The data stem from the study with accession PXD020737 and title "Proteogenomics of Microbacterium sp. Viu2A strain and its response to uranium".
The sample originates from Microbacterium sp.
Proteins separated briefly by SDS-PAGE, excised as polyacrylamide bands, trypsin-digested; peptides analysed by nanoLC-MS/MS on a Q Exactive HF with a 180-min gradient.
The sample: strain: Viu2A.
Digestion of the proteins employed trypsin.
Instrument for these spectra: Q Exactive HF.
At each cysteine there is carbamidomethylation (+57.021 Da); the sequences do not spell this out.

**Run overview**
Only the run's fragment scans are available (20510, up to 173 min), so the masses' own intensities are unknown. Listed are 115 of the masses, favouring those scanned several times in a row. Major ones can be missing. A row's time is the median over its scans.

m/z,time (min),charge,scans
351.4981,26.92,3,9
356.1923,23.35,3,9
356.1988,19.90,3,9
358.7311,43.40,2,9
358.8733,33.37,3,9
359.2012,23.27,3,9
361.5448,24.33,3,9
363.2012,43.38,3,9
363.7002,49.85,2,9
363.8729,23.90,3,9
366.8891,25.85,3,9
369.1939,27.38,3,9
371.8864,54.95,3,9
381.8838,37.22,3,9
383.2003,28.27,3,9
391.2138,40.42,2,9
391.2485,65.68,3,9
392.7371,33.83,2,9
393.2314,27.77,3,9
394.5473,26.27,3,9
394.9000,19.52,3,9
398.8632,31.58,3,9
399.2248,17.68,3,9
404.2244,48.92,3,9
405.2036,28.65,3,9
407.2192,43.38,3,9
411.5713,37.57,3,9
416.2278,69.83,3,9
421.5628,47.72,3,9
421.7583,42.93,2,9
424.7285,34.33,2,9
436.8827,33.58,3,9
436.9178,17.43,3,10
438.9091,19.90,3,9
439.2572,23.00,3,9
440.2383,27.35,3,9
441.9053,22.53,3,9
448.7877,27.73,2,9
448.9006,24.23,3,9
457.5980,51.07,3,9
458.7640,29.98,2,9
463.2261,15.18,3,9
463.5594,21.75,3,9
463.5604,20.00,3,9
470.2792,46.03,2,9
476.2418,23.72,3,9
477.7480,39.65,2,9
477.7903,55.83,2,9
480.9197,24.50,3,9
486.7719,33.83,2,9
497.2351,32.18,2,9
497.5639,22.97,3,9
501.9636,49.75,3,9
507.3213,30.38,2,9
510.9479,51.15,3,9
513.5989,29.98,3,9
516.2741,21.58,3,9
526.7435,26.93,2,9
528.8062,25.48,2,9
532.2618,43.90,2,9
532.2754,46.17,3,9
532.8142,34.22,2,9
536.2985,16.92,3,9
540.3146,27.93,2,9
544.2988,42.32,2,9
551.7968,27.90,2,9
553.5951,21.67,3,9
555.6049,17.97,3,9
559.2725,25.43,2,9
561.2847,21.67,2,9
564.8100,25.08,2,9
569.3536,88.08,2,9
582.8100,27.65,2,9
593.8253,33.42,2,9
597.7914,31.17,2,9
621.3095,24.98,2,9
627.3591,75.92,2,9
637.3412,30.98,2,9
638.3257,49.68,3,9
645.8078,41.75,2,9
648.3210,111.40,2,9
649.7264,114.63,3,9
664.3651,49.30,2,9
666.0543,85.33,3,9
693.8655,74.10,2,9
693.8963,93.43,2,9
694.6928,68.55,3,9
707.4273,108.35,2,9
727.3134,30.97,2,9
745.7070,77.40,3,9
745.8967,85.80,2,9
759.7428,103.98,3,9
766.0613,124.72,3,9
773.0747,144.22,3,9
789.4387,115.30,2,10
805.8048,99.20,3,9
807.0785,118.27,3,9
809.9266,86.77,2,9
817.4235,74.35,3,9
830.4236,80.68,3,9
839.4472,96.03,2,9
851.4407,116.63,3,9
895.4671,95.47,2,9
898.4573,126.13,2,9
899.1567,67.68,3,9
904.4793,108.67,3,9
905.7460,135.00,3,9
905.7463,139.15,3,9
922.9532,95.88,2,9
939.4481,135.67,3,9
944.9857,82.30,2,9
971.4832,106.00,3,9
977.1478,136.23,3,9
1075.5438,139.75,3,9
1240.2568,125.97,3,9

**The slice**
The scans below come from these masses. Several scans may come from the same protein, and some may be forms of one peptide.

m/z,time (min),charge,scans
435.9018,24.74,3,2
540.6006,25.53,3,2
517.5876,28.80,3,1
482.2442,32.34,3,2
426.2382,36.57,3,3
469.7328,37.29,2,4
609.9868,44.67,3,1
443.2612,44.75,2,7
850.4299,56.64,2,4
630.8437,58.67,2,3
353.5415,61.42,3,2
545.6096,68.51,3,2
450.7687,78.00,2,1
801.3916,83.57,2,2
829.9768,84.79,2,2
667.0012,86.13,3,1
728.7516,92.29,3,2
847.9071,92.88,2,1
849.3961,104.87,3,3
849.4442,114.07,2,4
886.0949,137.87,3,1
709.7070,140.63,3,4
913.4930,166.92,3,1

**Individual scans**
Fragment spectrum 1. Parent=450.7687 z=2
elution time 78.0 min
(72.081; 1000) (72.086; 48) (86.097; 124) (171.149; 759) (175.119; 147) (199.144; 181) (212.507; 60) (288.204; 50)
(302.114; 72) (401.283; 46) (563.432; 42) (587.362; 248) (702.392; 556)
Annotated peaks:
175.119	y1 +R
288.204	y2 +I
401.283	y3 +I
587.362	y4 +W
702.392	y5 +D
199.144	b2 +VV
171.149	a2
302.114	int. DW
72.081	Imm-V
86.097	Imm-L/I
Proposed peptide: VVDWIIR (firm)

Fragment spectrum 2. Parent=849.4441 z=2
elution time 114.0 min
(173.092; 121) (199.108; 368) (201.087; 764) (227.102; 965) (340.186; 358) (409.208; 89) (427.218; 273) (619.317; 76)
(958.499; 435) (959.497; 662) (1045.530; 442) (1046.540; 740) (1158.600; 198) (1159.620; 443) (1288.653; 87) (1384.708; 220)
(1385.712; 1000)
Annotated peaks:
619.317	y5
958.499	y8 +PEI
1045.530	y9 +S
1158.600	y10 +I
1384.708	y12 +PE
201.087	b2 +EA
173.092	a2
340.186	int. IPE
427.218	int. PEIS
Proposed peptide: EAIPEISPEIAELMR (good)

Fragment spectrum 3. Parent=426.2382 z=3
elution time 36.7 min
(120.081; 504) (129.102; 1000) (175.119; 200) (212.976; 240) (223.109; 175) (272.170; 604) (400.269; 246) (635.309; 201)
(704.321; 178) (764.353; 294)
Annotated peaks:
175.119	y1 +R
272.170	y2 +P
400.269	y3 +K
635.309	b5
764.353	b6 +E
223.109	a2
Proposed peptide: SYRLDEIKPR (firm)

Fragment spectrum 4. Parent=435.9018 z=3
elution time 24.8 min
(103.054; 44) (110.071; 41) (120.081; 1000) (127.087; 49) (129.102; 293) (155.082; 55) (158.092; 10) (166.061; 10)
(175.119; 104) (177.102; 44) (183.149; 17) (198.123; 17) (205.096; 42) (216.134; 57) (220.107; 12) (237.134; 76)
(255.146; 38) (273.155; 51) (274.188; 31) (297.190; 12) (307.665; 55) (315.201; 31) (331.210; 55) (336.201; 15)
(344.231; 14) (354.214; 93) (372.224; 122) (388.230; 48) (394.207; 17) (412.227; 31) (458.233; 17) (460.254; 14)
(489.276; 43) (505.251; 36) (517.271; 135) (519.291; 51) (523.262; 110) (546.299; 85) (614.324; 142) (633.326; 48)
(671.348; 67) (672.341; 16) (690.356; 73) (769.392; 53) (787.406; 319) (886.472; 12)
Annotated peaks:
175.119	y1 +R
274.188	y2 +V
388.230	y3 +N
489.276	y4 +T
546.299	y5 +G
633.326	y6 +S
690.356	y7 +G
787.406	y8 +P
394.207	y8++
886.472	y9 +V
205.096	b2 +FG
519.291	b5 +SKV
158.092	y1-NH3
672.341	y7-H2O
769.392	y8-H2O
177.102	a2
127.087	int. PG-CO
155.082	int. PG
198.123	int. SK-H2O
216.134	int. SK
255.146	int. GSK-H2O
273.155	int. GSK
297.190	int. SKV-H2O
315.201	int. SKV
372.224	int. GSKV
120.081	Imm-F
Proposed peptide: FGSKVPGSGTNVR (firm)
Looks chimeric with: VHASQLGPGEGVR (3+), giving b2 237.134, y3 331.210, y4 460.254, y5 517.271, b5 523.262, y6 614.324, y7 671.348

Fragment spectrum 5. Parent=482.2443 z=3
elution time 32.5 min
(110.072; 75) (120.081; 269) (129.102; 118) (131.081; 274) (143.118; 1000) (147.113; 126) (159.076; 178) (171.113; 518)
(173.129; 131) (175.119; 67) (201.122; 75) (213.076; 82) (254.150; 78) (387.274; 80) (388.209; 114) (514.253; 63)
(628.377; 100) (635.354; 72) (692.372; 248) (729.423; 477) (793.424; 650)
Annotated peaks: no ion series assigned
Proposed peptide: unidentified

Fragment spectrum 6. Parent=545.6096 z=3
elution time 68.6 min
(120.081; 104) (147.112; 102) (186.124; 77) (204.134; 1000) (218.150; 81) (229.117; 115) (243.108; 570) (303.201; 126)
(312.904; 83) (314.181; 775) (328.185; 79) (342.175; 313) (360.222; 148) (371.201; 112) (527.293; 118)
Annotated peaks:
147.112	y1 +K
204.134	y2 +G
186.124	b2 +GK
120.081	Imm-F
Proposed peptide: GKAYHVAAAFPSACGK (tentative)

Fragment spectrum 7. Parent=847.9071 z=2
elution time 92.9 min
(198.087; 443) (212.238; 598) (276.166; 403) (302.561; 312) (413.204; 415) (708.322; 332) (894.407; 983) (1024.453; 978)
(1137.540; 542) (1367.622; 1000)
Annotated peaks:
276.166	y2 +TR
708.322	y6
894.407	y7 +W
198.087	b2-H2O
413.204	b4-NH3
Proposed peptide: QSITELEWMTAETR (tentative)

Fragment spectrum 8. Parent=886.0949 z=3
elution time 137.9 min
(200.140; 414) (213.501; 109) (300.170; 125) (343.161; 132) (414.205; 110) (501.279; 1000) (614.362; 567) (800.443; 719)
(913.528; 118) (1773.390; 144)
Annotated peaks:
501.279	y5
614.362	y6 +L
800.443	y7 +W
913.528	y8 +L
343.161	b3 +NID
200.140	a2
300.170	int. LW
Proposed peptide: NIDAFYEAFGVSENDALWLPAASR (good)

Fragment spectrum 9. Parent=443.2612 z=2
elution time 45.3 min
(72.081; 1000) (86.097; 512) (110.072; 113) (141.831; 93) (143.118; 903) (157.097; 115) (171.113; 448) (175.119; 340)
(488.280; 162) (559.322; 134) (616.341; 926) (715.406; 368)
Annotated peaks:
175.119	y1 +R
488.280	y4 +AIE
559.322	y5 +A
616.341	y6 +G
715.406	y7 +V
171.113	b2 +GL
143.118	a2
157.097	int. VG
72.081	Imm-V
86.097	Imm-L/I
Proposed peptide: GLVGAAIER (fair); or GLVGAALER (speculative)
I/L variants: identical fragment masses.

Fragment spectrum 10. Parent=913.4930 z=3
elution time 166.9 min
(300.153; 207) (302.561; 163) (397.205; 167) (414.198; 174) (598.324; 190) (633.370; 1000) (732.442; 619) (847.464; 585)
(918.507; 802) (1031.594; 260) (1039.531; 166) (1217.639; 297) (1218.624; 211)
Annotated peaks:
633.370	y5
732.442	y6 +V
847.464	y7 +D
918.507	y8 +A
1031.594	y9 +I
1217.639	y11 +DA
300.153	b3 +IDA
598.324	b7
397.205	int. PLAD
Proposed peptide: IDAAGVAPLADTLAEIDAIADVPTFLR (good)

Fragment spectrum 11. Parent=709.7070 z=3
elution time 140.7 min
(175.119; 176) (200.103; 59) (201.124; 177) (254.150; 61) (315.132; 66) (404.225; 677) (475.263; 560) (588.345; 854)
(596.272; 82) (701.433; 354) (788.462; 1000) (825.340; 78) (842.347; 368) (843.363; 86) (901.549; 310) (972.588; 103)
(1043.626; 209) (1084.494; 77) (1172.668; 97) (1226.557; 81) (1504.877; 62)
Annotated peaks:
175.119	y1 +R
404.225	y4 +GTA
475.263	y5 +A
588.345	y6 +I
701.433	y7 +I
788.462	y8 +S
901.549	y9 +I
972.588	y10 +A
1043.626	y11 +A
1172.668	y12 +E
200.103	b2 +QA
315.132	b3 +D
1084.494	b10
1226.557	b12 +AA
596.272	b6-NH3
825.340	b8-NH3
201.124	int. IS
Proposed peptide: QADLNANDIEAAISIIAGTAR (firm)

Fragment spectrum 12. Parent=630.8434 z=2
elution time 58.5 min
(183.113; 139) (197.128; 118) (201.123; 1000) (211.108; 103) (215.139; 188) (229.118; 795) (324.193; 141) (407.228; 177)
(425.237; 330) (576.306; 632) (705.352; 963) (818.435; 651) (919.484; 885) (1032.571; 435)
Annotated peaks:
576.306	y6
705.352	y7 +E
818.435	y8 +I
919.484	y9 +T
1032.571	y10 +L
229.118	b2 +EV
211.108	b2-H2O
324.193	b3-H2O
425.237	b4-H2O
201.123	a2
197.128	int. LT-H2O
215.139	int. LT
Proposed peptide: EVLTIEGSVASR (good)

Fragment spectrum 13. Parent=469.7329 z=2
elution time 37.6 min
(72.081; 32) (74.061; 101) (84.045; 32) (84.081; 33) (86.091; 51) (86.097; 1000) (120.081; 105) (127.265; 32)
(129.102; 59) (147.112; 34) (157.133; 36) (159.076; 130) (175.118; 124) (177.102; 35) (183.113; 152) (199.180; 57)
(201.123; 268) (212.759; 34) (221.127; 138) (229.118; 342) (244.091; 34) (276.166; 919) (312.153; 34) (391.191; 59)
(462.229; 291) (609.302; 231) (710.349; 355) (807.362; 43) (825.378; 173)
Annotated peaks:
175.118	y1 +R
276.166	y2 +T
391.191	y3 +D
462.229	y4 +A
609.302	y5 +F
710.349	y6 +T
825.378	y7 +D
229.118	b2 +LD
807.362	y7-H2O
312.153	b3-H2O
201.123	a2
74.061	Imm-T
86.097	Imm-L/I
120.081	Imm-F
Proposed peptide: LDTFADTR (firm)

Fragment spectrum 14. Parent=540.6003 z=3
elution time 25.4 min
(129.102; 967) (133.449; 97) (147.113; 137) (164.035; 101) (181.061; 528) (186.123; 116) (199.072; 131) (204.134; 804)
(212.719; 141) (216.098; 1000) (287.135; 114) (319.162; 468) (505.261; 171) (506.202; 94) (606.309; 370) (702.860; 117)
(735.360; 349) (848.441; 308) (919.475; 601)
Annotated peaks:
147.113	y1 +K
204.134	y2 +G
319.162	y3 +D
505.261	y5 +SV
606.309	y6 +T
735.360	y7 +E
848.441	y8 +L
919.475	y9 +A
702.860	y14++
216.098	b2 +SQ
287.135	b3 +A
129.102	y1-H2O
186.123	y2-H2O
199.072	b2-NH3
Proposed peptide: SQANDGKALETSVDGK (firm)

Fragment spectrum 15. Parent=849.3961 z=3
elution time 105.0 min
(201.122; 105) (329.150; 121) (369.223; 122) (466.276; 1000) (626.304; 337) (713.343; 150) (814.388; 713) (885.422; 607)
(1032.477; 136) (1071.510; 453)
Annotated peaks:
369.223	y3 +PPR
466.276	y4 +P
713.343	y6 +SC
814.388	y7 +T
885.422	y8 +A
1071.510	y9 +W
201.122	b2 +VT
626.304	b6
1032.477	b9 +WGY
Proposed peptide: VTVNDPWGYGGSLEWATSCPPPR (good)

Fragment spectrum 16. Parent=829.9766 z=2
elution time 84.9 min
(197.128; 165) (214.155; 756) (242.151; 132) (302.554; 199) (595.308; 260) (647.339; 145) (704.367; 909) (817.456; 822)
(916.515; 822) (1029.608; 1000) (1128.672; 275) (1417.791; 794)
Annotated peaks:
647.339	y7
704.367	y8 +G
817.456	y9 +I
916.515	y10 +V
1029.608	y11 +L
1128.672	y12 +V
1417.791	y15 +STT
242.151	b2 +QI
214.155	a2
Proposed peptide: QISTTVLVIGTGGSGLR (good)

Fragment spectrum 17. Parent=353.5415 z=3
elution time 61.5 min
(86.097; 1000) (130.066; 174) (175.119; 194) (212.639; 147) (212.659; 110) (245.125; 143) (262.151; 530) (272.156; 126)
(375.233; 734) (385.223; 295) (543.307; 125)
Annotated peaks:
175.119	y1 +R
262.151	y2 +S
375.233	y3 +I
385.223	b3 +LRD
245.125	y2-NH3
86.097	Imm-L/I
Proposed peptide: LRDWLISR (firm)

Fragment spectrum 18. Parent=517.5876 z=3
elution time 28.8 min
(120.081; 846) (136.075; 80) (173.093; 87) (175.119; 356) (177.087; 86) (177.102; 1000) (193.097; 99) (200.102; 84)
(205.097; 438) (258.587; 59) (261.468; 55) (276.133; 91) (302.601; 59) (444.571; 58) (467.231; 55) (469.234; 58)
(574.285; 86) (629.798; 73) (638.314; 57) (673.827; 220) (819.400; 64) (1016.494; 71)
Annotated peaks:
175.119	y1 +R
574.285	y9++
638.314	y10++ +Q
673.827	y11++ +A
205.097	b2 +GF
276.133	b3 +A
1016.494	y8-NH3
629.798	y10-NH3++
177.102	a2
200.102	int. AQ
120.081	Imm-F
136.075	Imm-Y
Proposed peptide: GFAQNPANQRYER (good)

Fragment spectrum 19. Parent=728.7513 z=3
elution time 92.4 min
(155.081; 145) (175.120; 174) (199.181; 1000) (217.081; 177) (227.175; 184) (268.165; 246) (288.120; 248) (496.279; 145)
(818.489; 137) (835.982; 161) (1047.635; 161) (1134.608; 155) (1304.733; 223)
Annotated peaks:
175.120	y1 +R
818.489	y7
1047.635	y9 +TK
1304.733	y11 +EQ
835.982	y15++
227.175	b2 +LL
496.279	b5-H2O
199.181	a2
155.081	int. PG
217.081	int. SE
268.165	int. PGL
288.120	int. SEA
Proposed peptide: LLSEAPGLVEQTKFNVLVAR (good)

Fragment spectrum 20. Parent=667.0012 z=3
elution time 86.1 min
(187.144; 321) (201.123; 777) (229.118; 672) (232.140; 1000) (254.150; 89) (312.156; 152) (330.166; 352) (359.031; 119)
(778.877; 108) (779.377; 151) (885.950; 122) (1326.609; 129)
Annotated peaks:
232.140	y2 +GR
778.877	y14++
885.950	y16++ +TL
229.118	b2 +VE
330.166	b3 +T
312.156	b3-H2O
201.123	a2
779.377	y14++ iso1
Proposed peptide: VETLGDDIAWIRPGEDGR (tentative)

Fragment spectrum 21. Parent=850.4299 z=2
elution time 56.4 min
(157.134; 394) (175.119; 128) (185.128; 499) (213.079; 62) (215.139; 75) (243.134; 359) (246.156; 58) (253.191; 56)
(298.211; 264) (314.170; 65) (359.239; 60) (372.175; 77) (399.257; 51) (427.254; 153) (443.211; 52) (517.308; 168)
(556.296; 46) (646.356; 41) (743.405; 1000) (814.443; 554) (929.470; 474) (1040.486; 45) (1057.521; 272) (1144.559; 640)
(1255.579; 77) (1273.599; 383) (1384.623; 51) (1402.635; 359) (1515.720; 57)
Annotated peaks:
175.119	y1 +R
246.156	y2 +A
359.239	y3 +L
517.308	y5 +GT
646.356	y6 +E
743.405	y7 +P
814.443	y8 +A
929.470	y9 +D
1057.521	y10 +Q
1144.559	y11 +S
1273.599	y12 +E
1402.635	y13 +E
1515.720	y14 +I
185.128	b2 +AI
298.211	b3 +I
427.254	b4 +E
556.296	b5 +E
1040.486	y10-NH3
1255.579	y12-H2O
1384.623	y13-H2O
157.134	a2
399.257	a4
215.139	int. TL
243.134	int. IE
372.175	int. IEE
Proposed peptide: AIIEESQDAPEGTLAR (firm)

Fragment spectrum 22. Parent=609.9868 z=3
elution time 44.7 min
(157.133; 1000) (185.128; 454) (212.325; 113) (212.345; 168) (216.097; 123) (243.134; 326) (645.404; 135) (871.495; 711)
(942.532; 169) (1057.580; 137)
Relative to scan 21, the neutral mass is about 128.09 Da heavier. Shared peaks include scan 21's b2. Moved by the same mass: scan 21's y5 to 645.404 (y6 here), y7 to 871.495 (y8 here), y8 to 942.532 (y9 here).
Annotated peaks:
645.404	y6
871.495	y8 +PE
942.532	y9 +A
185.128	b2 +AI
157.133	a2
216.097	int. SQ
243.134	int. IE
Proposed peptide: AIIEESQDAPEGTLARK (good)

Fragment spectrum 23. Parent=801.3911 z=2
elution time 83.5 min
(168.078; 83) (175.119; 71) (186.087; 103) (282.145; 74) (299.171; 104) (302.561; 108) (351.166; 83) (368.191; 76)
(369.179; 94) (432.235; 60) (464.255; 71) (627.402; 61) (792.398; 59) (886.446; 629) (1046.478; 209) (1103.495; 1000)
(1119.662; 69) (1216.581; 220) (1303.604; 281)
Annotated peaks:
175.119	y1 +R
432.235	y3 +AW
886.446	y7
1046.478	y8 +C
1103.495	y9 +G
1216.581	y10 +I
1303.604	y11 +S
186.087	b2 +QG
299.171	b3 +L
168.078	b2-H2O
282.145	b3-NH3
368.191	b4-H2O
369.179	b4-NH3
Proposed peptide: QGLSIGCPEEVAWR (firm)

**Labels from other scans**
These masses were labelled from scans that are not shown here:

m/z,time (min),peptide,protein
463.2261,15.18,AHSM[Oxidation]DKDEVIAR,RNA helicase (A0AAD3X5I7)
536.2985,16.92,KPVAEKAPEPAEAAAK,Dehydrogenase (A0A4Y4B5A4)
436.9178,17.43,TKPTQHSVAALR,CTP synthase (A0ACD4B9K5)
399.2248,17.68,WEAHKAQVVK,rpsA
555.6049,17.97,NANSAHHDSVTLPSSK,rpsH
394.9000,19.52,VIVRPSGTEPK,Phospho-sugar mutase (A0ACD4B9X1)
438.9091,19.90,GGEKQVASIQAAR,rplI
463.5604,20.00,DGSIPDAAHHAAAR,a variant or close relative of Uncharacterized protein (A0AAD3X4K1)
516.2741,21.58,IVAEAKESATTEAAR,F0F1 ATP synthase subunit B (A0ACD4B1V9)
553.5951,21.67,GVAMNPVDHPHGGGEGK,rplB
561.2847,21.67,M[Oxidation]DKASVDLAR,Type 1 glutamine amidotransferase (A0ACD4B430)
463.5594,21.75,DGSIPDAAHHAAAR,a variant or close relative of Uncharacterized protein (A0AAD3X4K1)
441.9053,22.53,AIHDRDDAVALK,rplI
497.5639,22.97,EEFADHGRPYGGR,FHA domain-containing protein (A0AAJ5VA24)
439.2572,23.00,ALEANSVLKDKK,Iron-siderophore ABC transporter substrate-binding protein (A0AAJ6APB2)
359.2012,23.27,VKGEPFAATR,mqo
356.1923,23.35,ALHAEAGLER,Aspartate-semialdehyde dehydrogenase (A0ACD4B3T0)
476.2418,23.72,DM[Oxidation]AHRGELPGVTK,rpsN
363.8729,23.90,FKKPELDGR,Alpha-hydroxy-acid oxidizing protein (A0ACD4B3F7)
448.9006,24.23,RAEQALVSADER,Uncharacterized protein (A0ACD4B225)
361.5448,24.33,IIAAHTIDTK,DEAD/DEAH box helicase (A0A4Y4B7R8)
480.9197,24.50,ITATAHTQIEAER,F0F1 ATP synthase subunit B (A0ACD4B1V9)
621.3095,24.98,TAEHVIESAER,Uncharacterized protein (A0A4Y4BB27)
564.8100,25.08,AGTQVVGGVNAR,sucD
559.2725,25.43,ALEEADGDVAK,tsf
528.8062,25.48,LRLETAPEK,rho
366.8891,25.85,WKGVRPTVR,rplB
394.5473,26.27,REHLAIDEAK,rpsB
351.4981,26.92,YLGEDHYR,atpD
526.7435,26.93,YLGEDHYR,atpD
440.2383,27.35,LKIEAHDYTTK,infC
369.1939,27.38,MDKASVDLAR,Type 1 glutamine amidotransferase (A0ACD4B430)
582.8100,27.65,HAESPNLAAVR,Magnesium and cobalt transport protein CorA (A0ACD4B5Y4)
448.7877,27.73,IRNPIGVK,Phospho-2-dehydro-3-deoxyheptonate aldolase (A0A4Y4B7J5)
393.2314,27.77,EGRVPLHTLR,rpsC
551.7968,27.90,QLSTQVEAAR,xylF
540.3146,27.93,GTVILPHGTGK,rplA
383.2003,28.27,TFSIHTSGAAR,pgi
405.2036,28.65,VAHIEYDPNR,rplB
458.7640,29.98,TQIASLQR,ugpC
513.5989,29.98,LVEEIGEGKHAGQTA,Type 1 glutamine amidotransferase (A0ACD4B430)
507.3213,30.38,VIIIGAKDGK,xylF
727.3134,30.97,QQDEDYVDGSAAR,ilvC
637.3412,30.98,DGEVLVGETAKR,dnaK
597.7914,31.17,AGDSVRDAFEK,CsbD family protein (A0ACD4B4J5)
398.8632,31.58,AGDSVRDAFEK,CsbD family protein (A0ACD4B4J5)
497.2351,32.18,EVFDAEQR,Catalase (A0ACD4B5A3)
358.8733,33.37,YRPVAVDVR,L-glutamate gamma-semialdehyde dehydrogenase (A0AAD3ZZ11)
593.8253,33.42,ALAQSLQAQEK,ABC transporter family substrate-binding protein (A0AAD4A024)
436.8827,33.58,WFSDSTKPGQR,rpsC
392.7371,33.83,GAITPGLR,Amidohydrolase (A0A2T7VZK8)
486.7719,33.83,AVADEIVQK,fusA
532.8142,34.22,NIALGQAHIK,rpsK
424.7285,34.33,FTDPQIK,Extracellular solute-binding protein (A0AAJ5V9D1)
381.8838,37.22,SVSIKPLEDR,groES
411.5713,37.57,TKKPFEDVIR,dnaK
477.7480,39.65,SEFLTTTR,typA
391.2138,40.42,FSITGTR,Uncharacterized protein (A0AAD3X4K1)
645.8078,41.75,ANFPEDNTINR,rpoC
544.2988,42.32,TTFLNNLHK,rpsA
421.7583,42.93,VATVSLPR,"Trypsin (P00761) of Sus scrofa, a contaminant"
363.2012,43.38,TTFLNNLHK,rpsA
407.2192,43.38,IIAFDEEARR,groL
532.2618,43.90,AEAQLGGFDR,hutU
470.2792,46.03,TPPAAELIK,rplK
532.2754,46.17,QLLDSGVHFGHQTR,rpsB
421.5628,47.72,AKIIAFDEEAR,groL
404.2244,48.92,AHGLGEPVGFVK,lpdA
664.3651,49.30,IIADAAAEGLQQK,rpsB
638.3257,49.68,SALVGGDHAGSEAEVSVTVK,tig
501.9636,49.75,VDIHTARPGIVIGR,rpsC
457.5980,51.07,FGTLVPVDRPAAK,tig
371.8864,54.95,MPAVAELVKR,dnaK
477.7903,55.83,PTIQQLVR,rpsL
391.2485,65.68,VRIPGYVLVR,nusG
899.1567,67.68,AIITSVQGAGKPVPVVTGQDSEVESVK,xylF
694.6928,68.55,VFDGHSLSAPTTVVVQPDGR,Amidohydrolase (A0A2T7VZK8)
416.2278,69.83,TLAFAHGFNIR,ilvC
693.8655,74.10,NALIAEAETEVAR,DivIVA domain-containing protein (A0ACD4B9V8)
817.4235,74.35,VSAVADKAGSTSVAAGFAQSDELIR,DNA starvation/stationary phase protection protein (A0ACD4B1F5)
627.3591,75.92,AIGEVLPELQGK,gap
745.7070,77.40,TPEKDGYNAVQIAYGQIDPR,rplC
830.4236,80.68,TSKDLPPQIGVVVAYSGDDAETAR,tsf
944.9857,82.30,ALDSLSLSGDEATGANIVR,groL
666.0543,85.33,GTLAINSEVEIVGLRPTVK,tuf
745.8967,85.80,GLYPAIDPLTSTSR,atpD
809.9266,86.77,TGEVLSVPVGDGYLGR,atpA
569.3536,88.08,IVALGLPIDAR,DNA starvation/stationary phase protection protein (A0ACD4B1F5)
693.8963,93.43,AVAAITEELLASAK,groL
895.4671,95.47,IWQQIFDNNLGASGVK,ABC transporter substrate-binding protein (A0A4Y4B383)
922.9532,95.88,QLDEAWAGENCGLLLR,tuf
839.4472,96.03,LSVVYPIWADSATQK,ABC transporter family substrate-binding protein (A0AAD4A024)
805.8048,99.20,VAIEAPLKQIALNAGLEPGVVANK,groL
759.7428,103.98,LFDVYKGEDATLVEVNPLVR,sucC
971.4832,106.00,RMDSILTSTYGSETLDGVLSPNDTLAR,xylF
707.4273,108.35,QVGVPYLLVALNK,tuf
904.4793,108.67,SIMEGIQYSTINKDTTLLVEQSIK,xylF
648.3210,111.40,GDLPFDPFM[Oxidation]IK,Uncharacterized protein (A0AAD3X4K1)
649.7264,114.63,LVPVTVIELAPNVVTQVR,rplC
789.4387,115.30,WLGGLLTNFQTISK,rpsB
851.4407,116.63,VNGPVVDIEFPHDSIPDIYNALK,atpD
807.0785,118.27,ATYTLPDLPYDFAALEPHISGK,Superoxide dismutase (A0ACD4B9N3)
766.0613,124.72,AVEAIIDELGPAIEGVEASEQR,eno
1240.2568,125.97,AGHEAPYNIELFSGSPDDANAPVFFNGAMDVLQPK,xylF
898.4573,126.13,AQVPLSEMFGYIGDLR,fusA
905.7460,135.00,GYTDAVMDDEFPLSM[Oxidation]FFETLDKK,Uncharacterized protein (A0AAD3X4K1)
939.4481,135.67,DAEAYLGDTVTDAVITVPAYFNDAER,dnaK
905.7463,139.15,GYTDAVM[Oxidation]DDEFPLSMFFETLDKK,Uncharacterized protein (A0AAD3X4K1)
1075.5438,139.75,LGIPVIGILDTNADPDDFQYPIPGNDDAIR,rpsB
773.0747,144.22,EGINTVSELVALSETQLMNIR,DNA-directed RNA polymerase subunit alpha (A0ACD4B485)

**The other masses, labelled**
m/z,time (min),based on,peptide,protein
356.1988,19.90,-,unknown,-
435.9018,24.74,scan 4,FGSKVPGSGTNVR,zwf
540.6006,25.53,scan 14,SQANDGKALETSVDGK,Coenzyme F420-0:L-glutamate ligase (A0ACD4BAV2)
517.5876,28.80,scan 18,GFAQNPANQRYER,Phospho-2-dehydro-3-deoxyheptonate aldolase (A0A4Y4B7J5)
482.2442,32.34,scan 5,unknown,-
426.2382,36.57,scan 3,SYRLDEIKPR,Coenzyme F420-0:L-glutamate ligase (A0ACD4BAV2)
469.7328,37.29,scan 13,LDTFADTR,Peptidase M13 (A0AAD3X4Q1)
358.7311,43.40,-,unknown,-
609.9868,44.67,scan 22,AIIEESQDAPEGTLARK,Peptidase M13 (A0AAD3X4Q1)
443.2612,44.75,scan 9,GLVGAAIER (I or L uncertain),CTP synthase (A0ACD4B9K5)
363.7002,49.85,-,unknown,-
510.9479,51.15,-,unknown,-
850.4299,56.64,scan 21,AIIEESQDAPEGTLAR,Peptidase M13 (A0AAD3X4Q1)
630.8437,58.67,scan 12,EVLTIEGSVASR,argH
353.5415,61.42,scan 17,LRDWLISR,leuS
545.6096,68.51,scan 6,GKAYHVAAAFPSACGK (uncertain),"pckG, if the peptide is right"
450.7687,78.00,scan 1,VVDWIIR,pckG
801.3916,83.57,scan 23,QGLSIGCPEEVAWR,rfbA
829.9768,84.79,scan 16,QISTTVLVIGTGGSGLR,FAD-binding protein (A0ACD4B7N3)
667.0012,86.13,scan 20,VETLGDDIAWIRPGEDGR (uncertain),"pckG, if the peptide is right"
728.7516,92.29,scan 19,LLSEAPGLVEQTKFNVLVAR,leuS
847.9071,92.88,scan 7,QSITELEWMTAETR (uncertain),"Peptidase M13 (A0AAD3X4Q1), if the peptide is right"
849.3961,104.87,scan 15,VTVNDPWGYGGSLEWATSCPPPR,ctaD1
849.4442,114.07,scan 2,EAIPEISPEIAELMR,FAD-binding protein (A0ACD4B7N3)
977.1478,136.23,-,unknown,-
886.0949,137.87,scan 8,NIDAFYEAFGVSENDALWLPAASR,Peptidase M13 (A0AAD3X4Q1)
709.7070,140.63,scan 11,QADLNANDIEAAISIIAGTAR,rplK
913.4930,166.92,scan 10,IDAAGVAPLADTLAEIDAIADVPTFLR,Peptidase M13 (A0AAD3X4Q1)

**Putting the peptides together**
- Scans 2 and 16: 2 peptides of FAD-binding protein (NMQ05_03100, A0ACD4B7N3, Microbacterium maritypicum). These scans cover residues 7-23 and 552-566 of its 576 residues.
- Scans 3 and 14: 2 peptides of Coenzyme F420-0:L-glutamate ligase (NMQ05_08385, A0ACD4BAV2, Microbacterium maritypicum). These scans cover residues 2-17 and 67-76 of its 231 residues.
- Scans 8, 10, 13, 21 and 22: 5 peptides of Peptidase M13 (F6W70_01225, A0AAD3X4Q1, Microbacterium maritypicum). These scans cover residues 61-77, 91-117, 164-171 and 627-650 of its 654 residues. Scan 7 may belong here too.
- Scans 17 and 19: 2 peptides of Leucine--tRNA ligase (leuS, A0A4Y4B777, Microbacterium maritypicum). These scans cover residues 464-471 and 710-729 of its 863 residues.